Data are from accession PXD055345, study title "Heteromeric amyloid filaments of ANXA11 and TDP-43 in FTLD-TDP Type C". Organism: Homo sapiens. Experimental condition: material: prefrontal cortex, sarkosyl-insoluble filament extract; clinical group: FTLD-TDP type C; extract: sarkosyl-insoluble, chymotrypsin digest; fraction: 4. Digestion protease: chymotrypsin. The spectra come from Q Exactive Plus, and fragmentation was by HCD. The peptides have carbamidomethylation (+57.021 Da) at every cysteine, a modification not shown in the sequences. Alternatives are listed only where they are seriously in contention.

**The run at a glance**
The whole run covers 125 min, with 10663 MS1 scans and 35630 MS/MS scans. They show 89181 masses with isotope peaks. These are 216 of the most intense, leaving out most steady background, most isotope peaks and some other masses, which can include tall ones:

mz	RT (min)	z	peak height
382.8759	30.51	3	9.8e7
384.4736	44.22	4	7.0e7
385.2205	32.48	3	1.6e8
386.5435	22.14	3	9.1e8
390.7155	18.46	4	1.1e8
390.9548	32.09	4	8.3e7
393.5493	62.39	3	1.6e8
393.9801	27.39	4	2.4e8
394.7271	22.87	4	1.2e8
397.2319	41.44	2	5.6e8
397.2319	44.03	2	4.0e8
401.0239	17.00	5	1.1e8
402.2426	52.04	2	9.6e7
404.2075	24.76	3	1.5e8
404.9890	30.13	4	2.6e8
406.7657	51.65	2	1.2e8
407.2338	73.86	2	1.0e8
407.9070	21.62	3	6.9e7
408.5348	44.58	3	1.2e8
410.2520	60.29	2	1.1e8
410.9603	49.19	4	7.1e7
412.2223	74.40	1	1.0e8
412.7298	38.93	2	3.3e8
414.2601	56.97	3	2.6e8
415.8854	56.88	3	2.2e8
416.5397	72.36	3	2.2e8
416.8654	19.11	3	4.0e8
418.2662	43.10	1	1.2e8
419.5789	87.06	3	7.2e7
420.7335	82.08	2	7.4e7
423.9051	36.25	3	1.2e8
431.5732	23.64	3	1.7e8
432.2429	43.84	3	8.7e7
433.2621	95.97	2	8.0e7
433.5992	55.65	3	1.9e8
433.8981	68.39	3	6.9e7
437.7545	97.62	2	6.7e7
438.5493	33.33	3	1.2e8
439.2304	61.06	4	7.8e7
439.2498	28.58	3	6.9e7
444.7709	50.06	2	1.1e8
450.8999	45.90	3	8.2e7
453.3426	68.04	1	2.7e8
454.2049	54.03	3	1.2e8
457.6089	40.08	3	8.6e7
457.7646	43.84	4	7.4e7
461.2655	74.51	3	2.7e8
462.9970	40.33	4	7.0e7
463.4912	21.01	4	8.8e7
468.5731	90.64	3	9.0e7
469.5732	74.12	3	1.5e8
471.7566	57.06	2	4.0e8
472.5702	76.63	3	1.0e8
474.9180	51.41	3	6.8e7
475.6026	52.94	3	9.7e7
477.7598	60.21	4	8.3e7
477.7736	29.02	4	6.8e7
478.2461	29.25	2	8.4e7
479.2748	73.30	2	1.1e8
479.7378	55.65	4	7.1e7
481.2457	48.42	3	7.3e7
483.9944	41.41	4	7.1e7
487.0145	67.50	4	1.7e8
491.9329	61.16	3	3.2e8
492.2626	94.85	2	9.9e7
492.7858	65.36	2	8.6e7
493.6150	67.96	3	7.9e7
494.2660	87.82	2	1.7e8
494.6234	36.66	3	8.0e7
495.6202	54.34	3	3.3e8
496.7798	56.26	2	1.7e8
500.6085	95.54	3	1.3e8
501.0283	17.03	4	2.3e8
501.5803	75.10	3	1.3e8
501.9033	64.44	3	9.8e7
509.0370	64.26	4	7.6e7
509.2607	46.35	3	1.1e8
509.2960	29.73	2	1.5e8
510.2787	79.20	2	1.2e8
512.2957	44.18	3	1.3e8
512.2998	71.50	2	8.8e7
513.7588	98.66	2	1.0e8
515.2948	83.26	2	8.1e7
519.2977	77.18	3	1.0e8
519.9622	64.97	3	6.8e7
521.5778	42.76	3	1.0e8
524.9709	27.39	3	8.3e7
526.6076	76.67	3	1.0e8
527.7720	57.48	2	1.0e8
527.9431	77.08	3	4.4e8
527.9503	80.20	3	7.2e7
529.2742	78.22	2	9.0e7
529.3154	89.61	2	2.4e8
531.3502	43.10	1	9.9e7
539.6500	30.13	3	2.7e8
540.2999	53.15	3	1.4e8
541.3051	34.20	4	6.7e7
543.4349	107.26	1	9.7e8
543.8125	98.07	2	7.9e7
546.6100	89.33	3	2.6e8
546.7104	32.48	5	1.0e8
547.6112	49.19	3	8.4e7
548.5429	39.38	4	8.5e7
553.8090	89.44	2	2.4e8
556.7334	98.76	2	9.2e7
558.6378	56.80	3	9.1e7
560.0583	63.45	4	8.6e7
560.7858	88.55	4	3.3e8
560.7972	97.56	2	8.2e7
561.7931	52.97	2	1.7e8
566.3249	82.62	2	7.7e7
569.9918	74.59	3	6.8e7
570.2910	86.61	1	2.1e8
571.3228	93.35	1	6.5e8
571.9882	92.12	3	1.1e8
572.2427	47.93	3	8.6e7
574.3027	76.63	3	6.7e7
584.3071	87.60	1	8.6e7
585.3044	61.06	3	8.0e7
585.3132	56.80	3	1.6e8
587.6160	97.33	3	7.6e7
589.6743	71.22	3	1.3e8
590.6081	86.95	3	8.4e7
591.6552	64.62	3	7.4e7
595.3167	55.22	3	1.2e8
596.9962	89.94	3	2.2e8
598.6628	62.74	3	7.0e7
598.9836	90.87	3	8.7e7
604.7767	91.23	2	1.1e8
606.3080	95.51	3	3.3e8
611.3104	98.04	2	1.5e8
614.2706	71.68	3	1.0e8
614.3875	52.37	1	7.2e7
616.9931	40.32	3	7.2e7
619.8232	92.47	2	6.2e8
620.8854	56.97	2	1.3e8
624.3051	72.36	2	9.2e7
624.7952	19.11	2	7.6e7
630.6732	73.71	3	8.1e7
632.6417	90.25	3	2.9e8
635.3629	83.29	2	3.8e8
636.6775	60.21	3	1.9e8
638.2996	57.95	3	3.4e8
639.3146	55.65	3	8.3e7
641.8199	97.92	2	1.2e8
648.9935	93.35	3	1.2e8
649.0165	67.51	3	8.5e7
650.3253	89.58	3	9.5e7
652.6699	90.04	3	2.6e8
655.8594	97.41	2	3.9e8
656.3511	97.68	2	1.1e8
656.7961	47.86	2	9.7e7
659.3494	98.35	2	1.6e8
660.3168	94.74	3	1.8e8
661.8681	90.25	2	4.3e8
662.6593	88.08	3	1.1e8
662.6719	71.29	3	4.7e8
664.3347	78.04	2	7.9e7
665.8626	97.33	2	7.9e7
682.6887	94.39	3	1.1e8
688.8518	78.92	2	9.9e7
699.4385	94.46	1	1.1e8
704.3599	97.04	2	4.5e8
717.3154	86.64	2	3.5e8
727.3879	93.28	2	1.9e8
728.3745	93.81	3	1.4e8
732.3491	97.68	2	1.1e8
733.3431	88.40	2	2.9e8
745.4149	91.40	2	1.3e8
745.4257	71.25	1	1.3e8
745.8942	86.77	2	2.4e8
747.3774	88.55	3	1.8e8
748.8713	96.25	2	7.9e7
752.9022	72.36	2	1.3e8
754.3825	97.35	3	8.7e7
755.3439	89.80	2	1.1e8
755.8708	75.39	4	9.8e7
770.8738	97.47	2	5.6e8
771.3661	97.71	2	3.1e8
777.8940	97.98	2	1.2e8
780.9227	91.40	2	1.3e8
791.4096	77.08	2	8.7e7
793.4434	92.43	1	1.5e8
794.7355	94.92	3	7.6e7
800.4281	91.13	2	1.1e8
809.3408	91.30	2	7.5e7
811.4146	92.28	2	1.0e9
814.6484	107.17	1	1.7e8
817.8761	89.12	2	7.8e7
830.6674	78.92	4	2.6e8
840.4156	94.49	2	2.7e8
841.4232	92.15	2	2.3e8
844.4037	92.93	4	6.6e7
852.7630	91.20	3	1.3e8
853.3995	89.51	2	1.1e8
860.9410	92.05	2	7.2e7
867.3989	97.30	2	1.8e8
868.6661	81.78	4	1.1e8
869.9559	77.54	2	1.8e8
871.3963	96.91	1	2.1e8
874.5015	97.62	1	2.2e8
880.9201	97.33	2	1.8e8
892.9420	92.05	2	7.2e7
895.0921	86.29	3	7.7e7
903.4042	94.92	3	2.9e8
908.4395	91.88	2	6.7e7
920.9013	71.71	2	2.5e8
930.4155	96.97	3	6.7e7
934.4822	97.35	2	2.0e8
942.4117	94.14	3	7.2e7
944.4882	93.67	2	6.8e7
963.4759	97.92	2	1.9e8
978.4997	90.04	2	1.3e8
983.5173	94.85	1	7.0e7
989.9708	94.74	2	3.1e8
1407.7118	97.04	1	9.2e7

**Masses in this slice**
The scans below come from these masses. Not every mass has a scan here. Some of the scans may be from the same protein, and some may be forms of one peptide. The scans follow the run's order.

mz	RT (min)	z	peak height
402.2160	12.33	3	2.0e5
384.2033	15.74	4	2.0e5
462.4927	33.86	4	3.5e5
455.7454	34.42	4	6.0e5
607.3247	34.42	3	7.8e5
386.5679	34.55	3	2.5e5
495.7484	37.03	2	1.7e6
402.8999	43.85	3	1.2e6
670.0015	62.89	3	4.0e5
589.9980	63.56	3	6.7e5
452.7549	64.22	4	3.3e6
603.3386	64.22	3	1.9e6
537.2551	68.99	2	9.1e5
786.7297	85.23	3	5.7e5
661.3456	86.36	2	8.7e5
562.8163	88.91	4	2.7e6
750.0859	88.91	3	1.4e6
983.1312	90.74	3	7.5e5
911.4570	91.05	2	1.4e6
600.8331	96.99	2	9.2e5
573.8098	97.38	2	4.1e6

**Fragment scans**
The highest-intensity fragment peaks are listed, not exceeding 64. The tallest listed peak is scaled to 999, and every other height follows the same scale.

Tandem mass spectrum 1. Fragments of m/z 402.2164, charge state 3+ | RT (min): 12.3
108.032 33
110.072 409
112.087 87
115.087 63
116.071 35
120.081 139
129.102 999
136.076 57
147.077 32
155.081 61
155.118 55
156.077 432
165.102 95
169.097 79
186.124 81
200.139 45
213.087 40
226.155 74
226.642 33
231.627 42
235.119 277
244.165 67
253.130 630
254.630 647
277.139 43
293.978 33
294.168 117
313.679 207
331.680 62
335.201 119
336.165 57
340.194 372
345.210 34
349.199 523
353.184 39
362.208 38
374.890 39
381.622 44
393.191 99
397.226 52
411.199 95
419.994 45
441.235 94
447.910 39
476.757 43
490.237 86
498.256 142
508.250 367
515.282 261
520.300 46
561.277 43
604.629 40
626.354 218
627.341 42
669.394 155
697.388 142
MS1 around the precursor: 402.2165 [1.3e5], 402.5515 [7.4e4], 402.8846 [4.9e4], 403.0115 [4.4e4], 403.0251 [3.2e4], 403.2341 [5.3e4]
Putative peptide: RHFGKAPGTPH
Estimated confidence: confident, 99%
Competing matches: -
Protein: Large ribosomal subunit protein eL18 (RPL18, Q07020)
Labelled peaks:
110.072 → imm H
112.087 → imm R-NH3
120.081 → imm F
155.081 → int. PG
156.077 → y1
169.097 → int. AP
186.124 → int. GK
200.139 → int. KA
235.119 → y2-H2O
253.130 → y2
254.630 → y5^2+
277.139 → b2-NH3
294.168 → b2
313.679 → b5^2+
336.165 → y3-H2O
340.194 → b6-H2O^2+
349.199 → b6^2+
353.184 → int. PGTP
393.191 → y4-H2O
411.199 → y4
441.235 → b3
476.757 → b9^2+
490.237 → y5-H2O
498.256 → b4
508.250 → y5
561.277 → y6-H2O
626.354 → b5
669.394 → a6
697.388 → b6

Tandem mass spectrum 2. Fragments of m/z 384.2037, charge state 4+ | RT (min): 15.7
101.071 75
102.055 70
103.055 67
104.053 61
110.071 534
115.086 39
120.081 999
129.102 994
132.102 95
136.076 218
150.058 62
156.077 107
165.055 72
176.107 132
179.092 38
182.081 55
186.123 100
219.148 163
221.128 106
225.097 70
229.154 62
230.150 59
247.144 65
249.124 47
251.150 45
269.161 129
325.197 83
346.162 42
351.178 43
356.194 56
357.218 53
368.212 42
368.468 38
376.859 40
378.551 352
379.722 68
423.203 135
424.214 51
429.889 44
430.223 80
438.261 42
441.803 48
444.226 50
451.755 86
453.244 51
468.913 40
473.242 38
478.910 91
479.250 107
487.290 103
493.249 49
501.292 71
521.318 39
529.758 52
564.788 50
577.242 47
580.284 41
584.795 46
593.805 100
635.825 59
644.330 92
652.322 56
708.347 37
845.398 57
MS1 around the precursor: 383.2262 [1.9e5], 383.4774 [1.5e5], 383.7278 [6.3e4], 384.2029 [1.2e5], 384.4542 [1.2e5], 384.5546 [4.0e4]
Putative peptide: VFTKNVHQSHSHL
Estimated confidence: confident, 99%
Competing matches: -
Protein: High affinity cAMP-specific and IBMX-insensitive 3',5'-cyclic phosphodiesterase 8B (PDE8B, O95263)
Labelled peaks:
101.071 → imm Q
110.071 → imm H
120.081 → imm F
132.102 → y1
219.148 → a2
221.128 → int. FT-CO
225.097 → int. SH
230.150 → int. TK
247.144 → b2
249.124 → int. FT
251.150 → y2-H2O
269.161 → y2
346.162 → y6-NH3^2+
351.178 → int. NVH
356.194 → y3
423.203 → y7^2+
429.889 → y11^3+
478.910 → y12^3+
479.250 → y12^3+ isotope
493.249 → y4
529.758 → y9^2+
580.284 → y5
584.795 → y10-H2O^2+
593.805 → y10^2+
635.825 → y11-NH3^2+
644.330 → y11^2+
708.347 → y6
845.398 → y7

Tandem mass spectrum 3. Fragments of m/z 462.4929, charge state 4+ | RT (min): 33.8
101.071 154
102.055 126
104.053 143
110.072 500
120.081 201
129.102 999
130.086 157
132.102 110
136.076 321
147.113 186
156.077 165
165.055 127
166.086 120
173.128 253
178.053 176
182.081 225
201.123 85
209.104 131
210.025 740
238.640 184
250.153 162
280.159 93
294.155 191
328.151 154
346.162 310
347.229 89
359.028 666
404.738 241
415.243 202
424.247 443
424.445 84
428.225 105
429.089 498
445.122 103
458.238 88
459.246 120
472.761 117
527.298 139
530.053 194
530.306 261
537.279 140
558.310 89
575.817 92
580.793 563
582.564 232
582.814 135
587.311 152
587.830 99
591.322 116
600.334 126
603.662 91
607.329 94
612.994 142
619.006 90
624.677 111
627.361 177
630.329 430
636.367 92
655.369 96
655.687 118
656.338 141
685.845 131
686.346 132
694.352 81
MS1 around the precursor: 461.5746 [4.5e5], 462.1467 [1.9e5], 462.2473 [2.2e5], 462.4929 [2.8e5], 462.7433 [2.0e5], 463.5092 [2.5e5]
Putative peptide: AHHLQVSEDVVRRHY selected as M+1
Estimated confidence: confident, 99%
Competing matches: -
Protein: Rab3 GTPase-activating protein non-catalytic subunit (RAB3GAP2, Q9H2M9)
Labelled peaks:
101.071 → imm Q
102.055 → imm E
110.072 → imm H
136.076 → imm Y
182.081 → y1
209.104 → b2
294.155 → b5^2+
328.151 → b3-H2O
346.162 → b3
415.243 → y6^2+
459.246 → b4
472.761 → y7^2+
537.279 → y8^2+
580.793 → y9^2+
587.311 → b5
630.329 → y10^2+
685.845 → y11-NH3^2+
686.346 → y11-NH3^2+ isotope
694.352 → y11^2+

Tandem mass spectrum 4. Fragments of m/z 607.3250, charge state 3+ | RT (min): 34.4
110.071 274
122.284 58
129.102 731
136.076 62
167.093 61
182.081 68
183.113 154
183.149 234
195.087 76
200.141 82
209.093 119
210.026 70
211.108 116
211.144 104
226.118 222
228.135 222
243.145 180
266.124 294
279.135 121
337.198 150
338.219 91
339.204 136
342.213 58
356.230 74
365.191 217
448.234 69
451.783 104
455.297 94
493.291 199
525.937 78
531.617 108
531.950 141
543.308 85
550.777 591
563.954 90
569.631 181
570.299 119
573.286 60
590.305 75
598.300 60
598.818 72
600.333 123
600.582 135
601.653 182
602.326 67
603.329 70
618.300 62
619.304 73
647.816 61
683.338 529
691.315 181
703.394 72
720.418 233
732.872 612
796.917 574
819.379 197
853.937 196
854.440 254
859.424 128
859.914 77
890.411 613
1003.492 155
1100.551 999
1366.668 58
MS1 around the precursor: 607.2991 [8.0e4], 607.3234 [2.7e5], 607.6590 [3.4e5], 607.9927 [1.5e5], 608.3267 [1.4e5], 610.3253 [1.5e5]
Putative peptide: INKVAGHPLAQNERCL
Estimated confidence: confident, 99%
Competing matches: -
Protein: Sorting nexin-3 (SNX3, O60493)
Labelled peaks:
110.071 → imm H
167.093 → int. GH-CO
183.149 → int. PL-CO
195.087 → int. GH
200.141 → a2
211.108 → b2-NH3
211.144 → int. PL
228.135 → b2
243.145 → int. NK
266.124 → int. AGH
338.219 → b3-H2O
339.204 → b3-NH3
342.213 → int. NKV
356.230 → b3
365.191 → int. VAGH
448.234 → y3
455.297 → b4
531.617 → y14^3+
531.950 → y14^3+ isotope
550.777 → y9^2+
569.631 → y15^3+
601.653 → parent-NH3^3+
619.304 → y10^2+
647.816 → y11^2+
683.338 → y12^2+
691.315 → y5
703.394 → b7-NH3
720.418 → b7
732.872 → y13^2+
796.917 → y14^2+
819.379 → y6
853.937 → y15^2+
854.440 → y15^2+ isotope
890.411 → y7
1003.492 → y8
1100.551 → y9

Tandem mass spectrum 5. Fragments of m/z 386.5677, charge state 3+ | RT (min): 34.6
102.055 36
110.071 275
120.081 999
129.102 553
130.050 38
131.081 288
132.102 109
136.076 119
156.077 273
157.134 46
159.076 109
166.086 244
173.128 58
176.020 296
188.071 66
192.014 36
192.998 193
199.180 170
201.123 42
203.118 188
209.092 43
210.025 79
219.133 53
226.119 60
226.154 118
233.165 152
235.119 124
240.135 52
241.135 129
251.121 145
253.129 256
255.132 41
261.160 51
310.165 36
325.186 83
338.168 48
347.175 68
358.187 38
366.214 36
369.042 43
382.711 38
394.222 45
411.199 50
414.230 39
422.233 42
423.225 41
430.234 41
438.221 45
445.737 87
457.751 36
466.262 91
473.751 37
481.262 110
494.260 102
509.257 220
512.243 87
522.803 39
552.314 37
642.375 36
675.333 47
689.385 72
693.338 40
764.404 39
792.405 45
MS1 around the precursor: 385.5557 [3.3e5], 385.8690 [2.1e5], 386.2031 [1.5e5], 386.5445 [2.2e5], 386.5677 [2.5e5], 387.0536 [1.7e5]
Putative peptide: LINKVNEKSL
Estimated confidence: fairly confident, 90%
Competing matches: -
Protein: Guanine deaminase (GDA, Q9Y2T3)
Labelled peaks:
102.055 → imm E
132.102 → y1
199.180 → a2
201.123 → y2-H2O
219.133 → y2
226.154 → b4-H2O^2+
457.751 → y8-NH3^2+
466.262 → y8^2+
522.803 → y9^2+
689.385 → y6

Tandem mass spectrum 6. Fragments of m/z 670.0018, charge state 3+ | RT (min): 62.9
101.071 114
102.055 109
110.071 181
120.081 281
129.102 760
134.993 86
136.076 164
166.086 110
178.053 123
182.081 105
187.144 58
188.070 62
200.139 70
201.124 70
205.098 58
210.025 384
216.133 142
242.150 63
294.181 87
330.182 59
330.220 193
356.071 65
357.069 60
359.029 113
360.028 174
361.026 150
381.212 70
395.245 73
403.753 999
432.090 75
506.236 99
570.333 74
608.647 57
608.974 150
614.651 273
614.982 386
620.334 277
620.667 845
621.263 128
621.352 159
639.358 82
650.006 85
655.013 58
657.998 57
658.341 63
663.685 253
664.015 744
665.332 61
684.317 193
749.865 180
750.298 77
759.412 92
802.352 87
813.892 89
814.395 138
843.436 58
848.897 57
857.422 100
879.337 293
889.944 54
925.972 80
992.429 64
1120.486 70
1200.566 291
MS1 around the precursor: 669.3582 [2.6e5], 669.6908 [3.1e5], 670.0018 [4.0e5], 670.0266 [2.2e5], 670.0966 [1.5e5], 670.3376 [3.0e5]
Putative peptide: RSFDDEEIQKHLQSKF selected as M+1
Estimated confidence: confident, 99%
Competing matches: -
Protein: A-kinase anchor protein 8 (AKAP8, O43823)
Labelled peaks:
101.071 → imm Q
102.055 → imm E
110.071 → imm H
120.081 → imm F
166.086 → y1
294.181 → y2
381.212 → y3
506.236 → b4
620.334 → y10-H2O^2+
621.263 → b5
684.317 → b11-H2O^2+
749.865 → b12^2+
750.298 → b6
759.412 → y6
813.892 → b13^2+
814.395 → b13^2+ isotope
848.897 → b14-NH3^2+
857.422 → b14^2+
879.337 → b7
992.429 → b8
1120.486 → b9

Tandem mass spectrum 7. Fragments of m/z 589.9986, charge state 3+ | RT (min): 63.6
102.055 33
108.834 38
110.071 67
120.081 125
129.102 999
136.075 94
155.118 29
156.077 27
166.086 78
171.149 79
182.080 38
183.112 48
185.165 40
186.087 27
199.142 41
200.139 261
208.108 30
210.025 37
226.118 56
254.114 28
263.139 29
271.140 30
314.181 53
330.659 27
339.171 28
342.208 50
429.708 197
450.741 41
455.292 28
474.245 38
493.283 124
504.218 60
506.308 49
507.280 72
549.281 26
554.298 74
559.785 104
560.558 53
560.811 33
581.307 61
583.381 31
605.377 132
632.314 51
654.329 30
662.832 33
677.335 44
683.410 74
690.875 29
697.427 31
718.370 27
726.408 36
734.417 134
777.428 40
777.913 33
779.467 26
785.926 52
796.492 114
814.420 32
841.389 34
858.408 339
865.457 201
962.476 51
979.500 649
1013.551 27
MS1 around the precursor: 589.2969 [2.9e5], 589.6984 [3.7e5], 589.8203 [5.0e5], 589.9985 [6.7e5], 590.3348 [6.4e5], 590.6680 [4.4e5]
Putative peptide: VNKVIELLPEKHGQY selected as M+1
Estimated confidence: confident, 99%
Competing matches: -
Protein: Rab3 GTPase-activating protein non-catalytic subunit (RAB3GAP2, Q9H2M9)
Labelled peaks:
102.055 → imm E
110.071 → imm H
136.075 → imm Y
182.080 → y1
429.708 → y7^2+
455.292 → b8^2+
504.218 → y4
632.314 → y5
677.335 → int. PEKHGQ
683.410 → b6
777.428 → y13^2+
779.467 → b7-NH3
796.492 → b7
841.389 → y7-NH3
858.408 → y7

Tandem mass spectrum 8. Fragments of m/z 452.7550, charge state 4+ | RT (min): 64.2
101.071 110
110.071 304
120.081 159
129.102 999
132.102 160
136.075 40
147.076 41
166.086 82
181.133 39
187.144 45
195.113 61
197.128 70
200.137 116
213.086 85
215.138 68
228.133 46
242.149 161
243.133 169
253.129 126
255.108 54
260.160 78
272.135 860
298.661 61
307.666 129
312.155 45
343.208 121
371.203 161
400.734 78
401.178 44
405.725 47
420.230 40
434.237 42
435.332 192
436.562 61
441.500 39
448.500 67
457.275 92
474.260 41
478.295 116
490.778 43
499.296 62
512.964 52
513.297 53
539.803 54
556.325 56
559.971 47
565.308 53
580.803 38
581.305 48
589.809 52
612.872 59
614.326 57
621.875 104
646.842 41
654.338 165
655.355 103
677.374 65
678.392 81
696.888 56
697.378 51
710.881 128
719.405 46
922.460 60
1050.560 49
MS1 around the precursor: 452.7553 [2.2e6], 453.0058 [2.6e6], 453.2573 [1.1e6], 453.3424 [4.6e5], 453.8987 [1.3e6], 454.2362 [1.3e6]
Putative peptide: RDVKDTILHDNLKQL
Estimated confidence: confident, 99%
Competing matches: -
Protein: Guanine nucleotide-binding protein subunit alpha-13 (GNA13, Q14344)
Labelled peaks:
101.071 → imm Q
110.071 → imm H
132.102 → y1
187.144 → int. TI-CO
197.128 → int. TI-H2O
200.137 → int. NL-CO
215.138 → int. TI
228.133 → int. NL
242.149 → y2-H2O
243.133 → y2-NH3
255.108 → b2-NH3
260.160 → y2
272.135 → b2
298.661 → b5-H2O^2+
307.666 → b5^2+
343.208 → a3
371.203 → b3
405.725 → b7-H2O^2+
434.237 → y7^2+
436.562 → b11^3+
448.500 → parent-NH3^4+
474.260 → b12^3+
490.778 → y8^2+
499.296 → b4
512.964 → y13^3+
513.297 → y13^3+ isotope
539.803 → b9^2+
614.326 → b5
646.842 → y11-NH3^2+
654.338 → b11^2+
655.355 → y11^2+
710.881 → b12^2+
719.405 → y12^2+

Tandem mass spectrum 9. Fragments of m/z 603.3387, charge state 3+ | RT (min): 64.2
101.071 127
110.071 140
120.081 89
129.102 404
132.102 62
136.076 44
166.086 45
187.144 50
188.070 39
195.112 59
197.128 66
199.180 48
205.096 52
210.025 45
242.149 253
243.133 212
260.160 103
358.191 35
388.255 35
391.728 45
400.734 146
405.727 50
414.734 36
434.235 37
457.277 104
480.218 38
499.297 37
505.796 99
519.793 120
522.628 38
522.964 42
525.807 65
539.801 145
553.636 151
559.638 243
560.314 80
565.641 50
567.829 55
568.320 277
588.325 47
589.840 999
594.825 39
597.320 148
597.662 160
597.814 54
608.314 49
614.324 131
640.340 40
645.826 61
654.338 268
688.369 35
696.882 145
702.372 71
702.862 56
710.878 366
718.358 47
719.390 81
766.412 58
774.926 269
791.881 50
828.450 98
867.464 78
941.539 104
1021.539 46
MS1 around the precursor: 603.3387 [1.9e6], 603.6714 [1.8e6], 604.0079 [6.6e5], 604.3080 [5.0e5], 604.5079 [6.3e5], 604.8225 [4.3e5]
The same neutral mass as scan 8, at another charge and at about the same time. Shared peaks include scan 8's b4, b5, b9^2+, b11^2+, b12^2+, y1, y2 and y7^2+.
Putative peptide: RDVKDTILHDNLKQL
Estimated confidence: confident, 99%
Competing matches: -
Protein: Guanine nucleotide-binding protein subunit alpha-13 (GNA13, Q14344)
Labelled peaks:
101.071 → imm Q
110.071 → imm H
132.102 → y1
242.149 → y2-H2O
243.133 → y2-NH3
260.160 → y2
358.191 → b6^2+
388.255 → y3
405.727 → b7-H2O^2+
414.734 → b7^2+
434.235 → y7^2+
480.218 → int. LHDN
499.297 → b4
539.801 → b9^2+
597.320 → b10^2+
597.662 → parent-NH3^3+
614.324 → b5
645.826 → b11-NH3^2+
654.338 → b11^2+
702.372 → b12-NH3^2+
710.878 → b12^2+
766.412 → b13-NH3^2+
774.926 → b13^2+
828.450 → b7
867.464 → y7
941.539 → b8

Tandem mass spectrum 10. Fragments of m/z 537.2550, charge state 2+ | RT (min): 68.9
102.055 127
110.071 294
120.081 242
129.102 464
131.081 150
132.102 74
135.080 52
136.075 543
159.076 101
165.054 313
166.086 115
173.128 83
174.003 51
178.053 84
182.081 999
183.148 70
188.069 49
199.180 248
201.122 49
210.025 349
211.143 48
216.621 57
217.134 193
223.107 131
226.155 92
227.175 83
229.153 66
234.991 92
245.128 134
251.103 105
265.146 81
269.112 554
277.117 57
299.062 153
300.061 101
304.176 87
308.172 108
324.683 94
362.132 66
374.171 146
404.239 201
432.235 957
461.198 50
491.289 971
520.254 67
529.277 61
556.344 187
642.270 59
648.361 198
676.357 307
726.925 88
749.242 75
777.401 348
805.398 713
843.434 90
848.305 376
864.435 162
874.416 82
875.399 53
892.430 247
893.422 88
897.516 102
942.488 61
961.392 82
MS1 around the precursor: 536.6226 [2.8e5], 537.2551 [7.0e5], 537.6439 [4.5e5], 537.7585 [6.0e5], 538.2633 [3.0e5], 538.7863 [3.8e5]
Putative peptide: RFQPFESY
Estimated confidence: confident, 99%
Competing matches: -
Protein: A-kinase anchor protein 8 (AKAP8, O43823)
Labelled peaks:
102.055 → imm E
120.081 → imm F
136.075 → imm Y
182.081 → y1
217.134 → int. PF-CO
245.128 → int. PF
251.103 → y2-H2O
265.146 → b4^2+
269.112 → y2
277.117 → int. FE
304.176 → b2
374.171 → int. PFE
404.239 → a3
432.235 → b3
520.254 → int. FQPF
642.270 → y5
648.361 → a5
676.357 → b5
777.401 → a6
805.398 → b6
864.435 → a7
874.416 → b7-H2O
875.399 → b7-NH3
892.430 → b7

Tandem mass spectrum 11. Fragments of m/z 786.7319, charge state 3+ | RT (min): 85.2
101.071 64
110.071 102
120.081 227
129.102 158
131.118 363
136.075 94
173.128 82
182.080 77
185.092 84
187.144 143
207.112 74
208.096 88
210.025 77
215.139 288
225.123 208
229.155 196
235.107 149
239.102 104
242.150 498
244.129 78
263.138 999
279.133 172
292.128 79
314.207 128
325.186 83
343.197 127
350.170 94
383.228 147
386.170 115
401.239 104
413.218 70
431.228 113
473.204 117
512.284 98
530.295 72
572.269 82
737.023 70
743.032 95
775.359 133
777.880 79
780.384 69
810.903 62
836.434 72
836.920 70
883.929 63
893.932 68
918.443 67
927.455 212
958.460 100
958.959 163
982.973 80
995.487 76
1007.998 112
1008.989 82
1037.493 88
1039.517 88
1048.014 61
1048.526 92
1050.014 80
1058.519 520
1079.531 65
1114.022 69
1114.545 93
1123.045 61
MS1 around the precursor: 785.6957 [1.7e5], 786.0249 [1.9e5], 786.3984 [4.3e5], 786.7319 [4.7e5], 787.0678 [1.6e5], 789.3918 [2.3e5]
Putative peptide: IQTVEDLHERVPEKADFSPF selected as M+1
Estimated confidence: fairly confident, 90%
Competing matches: -
Protein: Rab3 GTPase-activating protein non-catalytic subunit (RAB3GAP2, Q9H2M9)
Labelled peaks:
101.071 → imm Q
110.071 → imm H
120.081 → imm F
185.092 → int. SP
207.112 → int. FS-CO
225.123 → b2-NH3
235.107 → int. FS
242.150 → b2
263.138 → y2
325.186 → b3-H2O
343.197 → b3
350.170 → y3
836.434 → y14^2+
893.932 → y15^2+
958.460 → y16^2+
958.959 → y16^2+ isotope
1007.998 → y17^2+
1037.493 → y9
1039.517 → b18-NH3^2+
1050.014 → y18-NH3^2+
1058.519 → y18^2+

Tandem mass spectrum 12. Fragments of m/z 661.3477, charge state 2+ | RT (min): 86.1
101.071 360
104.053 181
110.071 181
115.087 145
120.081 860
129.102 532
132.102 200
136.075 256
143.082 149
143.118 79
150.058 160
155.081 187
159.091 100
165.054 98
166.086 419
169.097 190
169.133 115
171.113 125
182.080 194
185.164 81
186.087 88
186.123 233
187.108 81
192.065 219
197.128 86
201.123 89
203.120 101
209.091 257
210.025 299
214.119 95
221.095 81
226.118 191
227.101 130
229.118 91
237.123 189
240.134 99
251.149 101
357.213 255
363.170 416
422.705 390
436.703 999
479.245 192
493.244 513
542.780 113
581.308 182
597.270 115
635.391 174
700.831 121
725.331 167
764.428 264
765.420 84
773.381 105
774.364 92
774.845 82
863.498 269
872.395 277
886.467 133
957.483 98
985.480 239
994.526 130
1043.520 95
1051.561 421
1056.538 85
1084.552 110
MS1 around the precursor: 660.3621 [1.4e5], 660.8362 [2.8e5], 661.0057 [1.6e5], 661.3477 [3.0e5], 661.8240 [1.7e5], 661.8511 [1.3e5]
Putative peptide: AAQGMVETRVFL
Estimated confidence: confident, 99%
Competing matches: -
Protein: Guanine nucleotide-binding protein subunit alpha-13 (GNA13, Q14344)
Labelled peaks:
101.071 → imm Q
104.053 → imm M
115.087 → a2
120.081 → imm F
132.102 → y1
143.082 → b2
581.308 → y10-H2O^2+
635.391 → y5
764.428 → y6
863.498 → y7
1043.520 → b10
1051.561 → y9

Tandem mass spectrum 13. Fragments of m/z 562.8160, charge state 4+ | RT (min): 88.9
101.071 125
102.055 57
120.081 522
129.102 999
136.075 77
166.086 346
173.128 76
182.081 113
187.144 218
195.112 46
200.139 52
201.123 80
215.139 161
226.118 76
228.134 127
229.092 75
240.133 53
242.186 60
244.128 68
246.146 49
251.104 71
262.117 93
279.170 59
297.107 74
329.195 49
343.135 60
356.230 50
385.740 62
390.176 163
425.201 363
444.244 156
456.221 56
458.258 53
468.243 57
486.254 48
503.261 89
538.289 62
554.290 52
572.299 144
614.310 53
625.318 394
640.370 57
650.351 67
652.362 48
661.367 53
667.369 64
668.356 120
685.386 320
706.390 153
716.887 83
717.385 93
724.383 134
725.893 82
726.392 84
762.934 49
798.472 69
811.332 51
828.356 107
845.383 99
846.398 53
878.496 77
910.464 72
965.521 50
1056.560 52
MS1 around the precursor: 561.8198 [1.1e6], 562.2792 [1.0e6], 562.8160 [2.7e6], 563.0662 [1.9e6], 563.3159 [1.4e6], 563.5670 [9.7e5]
Putative peptide: LNKTDLLEEKVQIVSIKDY
Estimated confidence: confident, 99%
Competing matches: -
Protein: Guanine nucleotide-binding protein subunit alpha-13 (GNA13, Q14344)
Labelled peaks:
101.071 → imm Q
102.055 → imm E
136.075 → imm Y
182.081 → y1
200.139 → a2
228.134 → b2
297.107 → y2
356.230 → b3
425.201 → y3
444.244 → int. SIKD
458.258 → int. KTDL
486.254 → int. EEKV
538.289 → y4
554.290 → b5-H2O
572.299 → b5
625.318 → y5
652.362 → y11-H2O^2+
661.367 → y11^2+
667.369 → b6-H2O
668.356 → b6-NH3
685.386 → b6
706.390 → b12^2+
716.887 → y12-H2O^2+
717.385 → y12-NH3^2+
724.383 → y6
725.893 → y12^2+
726.392 → y12^2+ isotope
762.934 → b13^2+
798.472 → b7
965.521 → y8
1056.560 → b9

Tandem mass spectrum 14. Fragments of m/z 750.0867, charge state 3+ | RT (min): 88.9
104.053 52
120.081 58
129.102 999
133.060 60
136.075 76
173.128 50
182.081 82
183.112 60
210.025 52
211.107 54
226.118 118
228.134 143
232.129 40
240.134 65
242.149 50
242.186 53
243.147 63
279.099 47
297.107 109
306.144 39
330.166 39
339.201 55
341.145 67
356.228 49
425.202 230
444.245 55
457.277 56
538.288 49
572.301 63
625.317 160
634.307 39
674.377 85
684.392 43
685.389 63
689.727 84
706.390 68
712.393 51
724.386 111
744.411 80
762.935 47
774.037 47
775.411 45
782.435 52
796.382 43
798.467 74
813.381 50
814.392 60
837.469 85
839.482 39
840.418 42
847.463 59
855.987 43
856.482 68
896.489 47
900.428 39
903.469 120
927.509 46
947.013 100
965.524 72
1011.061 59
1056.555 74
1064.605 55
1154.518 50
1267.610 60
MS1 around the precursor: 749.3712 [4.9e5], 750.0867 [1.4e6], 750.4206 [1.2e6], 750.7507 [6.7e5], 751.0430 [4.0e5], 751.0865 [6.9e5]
The same neutral mass as scan 13, at another charge and at about the same time. Shared peaks include that scan's b13^2+, y1, y2, y3, y4, y5, y6 and y8.
Putative peptide: LNKTDLLEEKVQIVSIKDY
Estimated confidence: confident, 99%
Competing matches: -
Protein: Guanine nucleotide-binding protein subunit alpha-13 (GNA13, Q14344)
Labelled peaks:
136.075 → imm Y
182.081 → y1
211.107 → b2-NH3
228.134 → b2
242.149 → int. QI
242.186 → int. IK
243.147 → int. NK
279.099 → y2-H2O
297.107 → y2
330.166 → int. TDL
339.201 → b3-NH3
356.228 → b3
425.202 → y3
444.245 → int. SIKD
457.277 → b4
538.288 → y4
572.301 → b5
625.317 → y5
674.377 → y17^3+
685.389 → b6
706.390 → b12^2+
712.393 → y18^3+
724.386 → y6
744.411 → parent-NH3^3+
762.935 → b13^2+
782.435 → y13^2+
798.467 → b7
837.469 → y7
847.463 → b15-NH3^2+
855.987 → b15^2+
856.482 → b15^2+ isotope
896.489 → y15^2+
927.509 → b8
947.013 → y16^2+
965.524 → y8
1011.061 → y17^2+
1056.555 → b9
1064.605 → y9

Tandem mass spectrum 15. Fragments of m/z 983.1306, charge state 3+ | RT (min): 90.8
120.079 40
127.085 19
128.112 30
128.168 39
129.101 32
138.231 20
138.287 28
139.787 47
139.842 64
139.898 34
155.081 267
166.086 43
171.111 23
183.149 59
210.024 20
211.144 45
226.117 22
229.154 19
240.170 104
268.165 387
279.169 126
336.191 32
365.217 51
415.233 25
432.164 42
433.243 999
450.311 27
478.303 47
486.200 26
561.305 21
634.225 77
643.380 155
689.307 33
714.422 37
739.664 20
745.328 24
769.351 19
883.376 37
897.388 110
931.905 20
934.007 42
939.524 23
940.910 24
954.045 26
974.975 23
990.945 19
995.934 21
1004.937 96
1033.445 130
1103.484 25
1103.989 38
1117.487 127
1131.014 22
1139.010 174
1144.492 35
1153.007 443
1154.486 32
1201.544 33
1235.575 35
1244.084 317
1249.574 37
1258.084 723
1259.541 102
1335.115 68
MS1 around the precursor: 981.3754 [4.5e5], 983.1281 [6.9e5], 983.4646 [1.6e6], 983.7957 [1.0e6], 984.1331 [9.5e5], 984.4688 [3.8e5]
Putative peptide: CRDSDESSSPRQTTSVSQGPAAPLPGLF
Estimated confidence: fairly confident, 90%
Competing matches: -
Protein: High affinity cAMP-specific and IBMX-insensitive 3',5'-cyclic phosphodiesterase 8B (PDE8B, O95263)
Labelled peaks:
120.079 → imm F
127.085 → int. GP-CO
155.081 → int. GP
166.086 → y1
171.111 → int. GL
183.149 → int. PL-CO
211.144 → int. PL
226.117 → int. GPA
268.165 → int. LPG
279.169 → y2
336.191 → y3
365.217 → int. PLPG
415.233 → y4-H2O
432.164 → b3
433.243 → y4
478.303 → int. PLPGL
634.225 → b5
643.380 → y6
714.422 → y7
897.388 → b16^2+
931.905 → b17-H2O^2+
939.524 → y10
940.910 → b17^2+
995.934 → b18-H2O^2+
1004.937 → b18^2+
1033.445 → b19^2+
1117.487 → b21^2+
1144.492 → b22-NH3^2+
1153.007 → b22^2+
1201.544 → b23^2+
1249.574 → b24-NH3^2+
1258.084 → b24^2+
1335.115 → b26^2+

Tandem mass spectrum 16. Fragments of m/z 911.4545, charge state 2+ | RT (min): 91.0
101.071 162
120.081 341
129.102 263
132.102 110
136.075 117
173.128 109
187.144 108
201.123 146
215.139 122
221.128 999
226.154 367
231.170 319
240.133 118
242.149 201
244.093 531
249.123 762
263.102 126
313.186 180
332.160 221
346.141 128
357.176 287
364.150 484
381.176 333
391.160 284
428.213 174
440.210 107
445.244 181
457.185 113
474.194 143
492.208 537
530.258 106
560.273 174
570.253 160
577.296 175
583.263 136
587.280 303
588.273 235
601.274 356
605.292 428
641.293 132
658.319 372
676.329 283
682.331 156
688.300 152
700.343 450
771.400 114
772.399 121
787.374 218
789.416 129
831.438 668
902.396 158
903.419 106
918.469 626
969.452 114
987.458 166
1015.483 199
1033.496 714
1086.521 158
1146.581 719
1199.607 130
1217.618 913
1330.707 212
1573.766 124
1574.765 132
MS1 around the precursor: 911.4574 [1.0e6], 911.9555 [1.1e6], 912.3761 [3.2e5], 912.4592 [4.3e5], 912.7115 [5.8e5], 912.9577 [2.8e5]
Putative peptide: TFDQLALDSPKGCGTVL
Estimated confidence: confident, 99%
Competing matches: -
Protein: Large ribosomal subunit protein eL18 (RPL18, Q07020)
Labelled peaks:
101.071 → imm Q
120.081 → imm F
132.102 → y1
173.128 → int. TV-CO
201.123 → int. TV
221.128 → a2
226.154 → int. PK
231.170 → y2
242.149 → int. QL
244.093 → int. DQ
249.123 → b2
263.102 → int. FD
313.186 → int. QLA
346.141 → b3-H2O
357.176 → int. DQL
364.150 → b3
391.160 → int. FDQ
428.213 → int. DQLA
474.194 → b4-H2O
492.208 → b4
577.296 → a5
587.280 → b5-H2O
601.274 → int. PKGCGT
605.292 → b5
658.319 → b6-H2O
676.329 → b6
771.400 → b7-H2O
787.374 → b15-H2O^2+
789.416 → b7
831.438 → y8
918.469 → y9
1015.483 → y10-H2O
1033.496 → y10
1146.581 → y11
1217.618 → y12
1330.707 → y13

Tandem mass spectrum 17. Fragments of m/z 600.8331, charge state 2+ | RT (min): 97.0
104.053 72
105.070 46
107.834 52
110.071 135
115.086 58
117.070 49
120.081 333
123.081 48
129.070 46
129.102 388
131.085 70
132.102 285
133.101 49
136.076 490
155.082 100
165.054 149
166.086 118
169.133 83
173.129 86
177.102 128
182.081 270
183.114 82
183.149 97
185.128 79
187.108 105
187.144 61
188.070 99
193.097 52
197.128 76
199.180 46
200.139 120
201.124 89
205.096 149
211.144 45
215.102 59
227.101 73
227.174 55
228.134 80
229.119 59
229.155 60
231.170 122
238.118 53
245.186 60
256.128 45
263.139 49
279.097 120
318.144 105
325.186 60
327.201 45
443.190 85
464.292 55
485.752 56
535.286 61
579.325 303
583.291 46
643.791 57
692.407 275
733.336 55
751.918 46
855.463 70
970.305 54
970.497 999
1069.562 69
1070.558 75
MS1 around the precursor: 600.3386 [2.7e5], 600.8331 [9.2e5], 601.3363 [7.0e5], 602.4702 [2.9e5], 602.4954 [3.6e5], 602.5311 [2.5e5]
Putative peptide: RPPLDIYDVL
Estimated confidence: confident, 99%
Competing matches: -
Protein: Nucleolar protein 6 (NOL6, Q9H6R4)
Labelled peaks:
132.102 → y1
136.076 → imm Y
231.170 → y2
464.292 → b4
485.752 → b8^2+
535.286 → b9^2+
579.325 → b5
692.407 → b6
855.463 → b7
970.497 → b8
1069.562 → b9
1070.558 → b9 isotope

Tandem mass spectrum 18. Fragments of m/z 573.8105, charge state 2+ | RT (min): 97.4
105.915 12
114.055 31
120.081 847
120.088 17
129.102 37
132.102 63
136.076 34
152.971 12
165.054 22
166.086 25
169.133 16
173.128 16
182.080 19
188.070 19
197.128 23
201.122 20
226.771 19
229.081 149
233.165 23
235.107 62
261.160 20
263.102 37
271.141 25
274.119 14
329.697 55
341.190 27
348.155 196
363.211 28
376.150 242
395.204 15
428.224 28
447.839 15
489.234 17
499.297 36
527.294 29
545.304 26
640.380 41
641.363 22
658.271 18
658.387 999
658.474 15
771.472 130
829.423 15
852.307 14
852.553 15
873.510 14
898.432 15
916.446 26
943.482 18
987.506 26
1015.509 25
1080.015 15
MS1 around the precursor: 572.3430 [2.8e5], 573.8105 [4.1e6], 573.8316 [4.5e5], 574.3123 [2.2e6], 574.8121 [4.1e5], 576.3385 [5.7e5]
Putative peptide: (ac)-ADFLPSRSVL
Estimated confidence: confident, 99%
Competing matches: -
Protein: Guanine nucleotide-binding protein subunit alpha-13 (GNA13, Q14344)
Labelled peaks:
114.055 → b1
120.081 → imm F
132.102 → y1
229.081 → b2
233.165 → int. FL-CO
235.107 → int. DF-CO
261.160 → int. FL
263.102 → int. DF
329.697 → y6^2+
341.190 → int. PSR
348.155 → a3
376.150 → b3
428.224 → int. PSRS
489.234 → b4
527.294 → int. PSRSV
640.380 → y6-H2O
641.363 → y6-NH3
658.387 → y6
771.472 → y7
829.423 → b7
898.432 → b8-H2O
916.446 → b8
1015.509 → b9

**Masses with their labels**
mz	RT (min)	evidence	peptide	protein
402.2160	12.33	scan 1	RHFGKAPGTPH	RPL18
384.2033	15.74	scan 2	VFTKNVHQSHSHL	PDE8B
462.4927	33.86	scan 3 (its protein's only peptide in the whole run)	AHHLQVSEDVVRRHY selected as M+1	RAB3GAP2 (rests on one peptide)
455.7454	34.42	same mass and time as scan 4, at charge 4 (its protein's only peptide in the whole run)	INKVAGHPLAQNERCL	SNX3 (rests on one peptide)
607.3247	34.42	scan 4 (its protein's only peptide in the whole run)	INKVAGHPLAQNERCL	SNX3 (rests on one peptide)
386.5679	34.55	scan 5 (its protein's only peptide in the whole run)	LINKVNEKSL	GDA (rests on one peptide)
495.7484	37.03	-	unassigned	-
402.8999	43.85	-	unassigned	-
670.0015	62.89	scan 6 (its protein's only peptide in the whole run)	RSFDDEEIQKHLQSKF selected as M+1	AKAP8 (rests on one peptide)
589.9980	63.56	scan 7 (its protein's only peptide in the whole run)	VNKVIELLPEKHGQY selected as M+1	RAB3GAP2 (rests on one peptide)
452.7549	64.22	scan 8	RDVKDTILHDNLKQL	GNA13
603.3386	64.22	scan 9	RDVKDTILHDNLKQL	GNA13
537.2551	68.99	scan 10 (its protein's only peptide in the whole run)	RFQPFESY	AKAP8 (rests on one peptide)
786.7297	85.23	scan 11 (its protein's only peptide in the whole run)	IQTVEDLHERVPEKADFSPF selected as M+1	RAB3GAP2 (rests on one peptide)
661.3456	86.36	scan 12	AAQGMVETRVFL	GNA13
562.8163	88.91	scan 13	LNKTDLLEEKVQIVSIKDY	GNA13
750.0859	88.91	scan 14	LNKTDLLEEKVQIVSIKDY	GNA13
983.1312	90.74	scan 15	CRDSDESSSPRQTTSVSQGPAAPLPGLF	PDE8B
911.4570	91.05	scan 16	TFDQLALDSPKGCGTVL	RPL18
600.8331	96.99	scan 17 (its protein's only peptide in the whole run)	RPPLDIYDVL	NOL6 (rests on one peptide)
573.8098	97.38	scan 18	(ac)-ADFLPSRSVL	GNA13

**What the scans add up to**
- Scans 1 and 16: 2 peptides of Large ribosomal subunit protein eL18 (RPL18, Q07020). These scans cover residues 122-138 and 150-160 of its 188 residues.
- Scans 2 and 15: 2 peptides of High affinity cAMP-specific and IBMX-insensitive 3',5'-cyclic phosphodiesterase 8B (PDE8B, O95263). These scans cover residues 17-44 and 522-534 of its 885 residues.
- Scans 3, 7 and 11: 3 peptides of Rab3 GTPase-activating protein non-catalytic subunit (RAB3GAP2, Q9H2M9). These scans cover residues 433-452, 1260-1274 and 1361-1375 of its 1393 residues.
- Scans 6 and 10: 2 peptides of A-kinase anchor protein 8 (AKAP8, O43823). These scans cover residues 127-134 and 398-413 of its 692 residues.
- Scans 8, 9, 12, 13, 14 and 18: 4 peptides of Guanine nucleotide-binding protein subunit alpha-13 (GNA13, Q14344). These scans cover residues 2-11, 132-143, 290-308 and 360-374 of its 377 residues.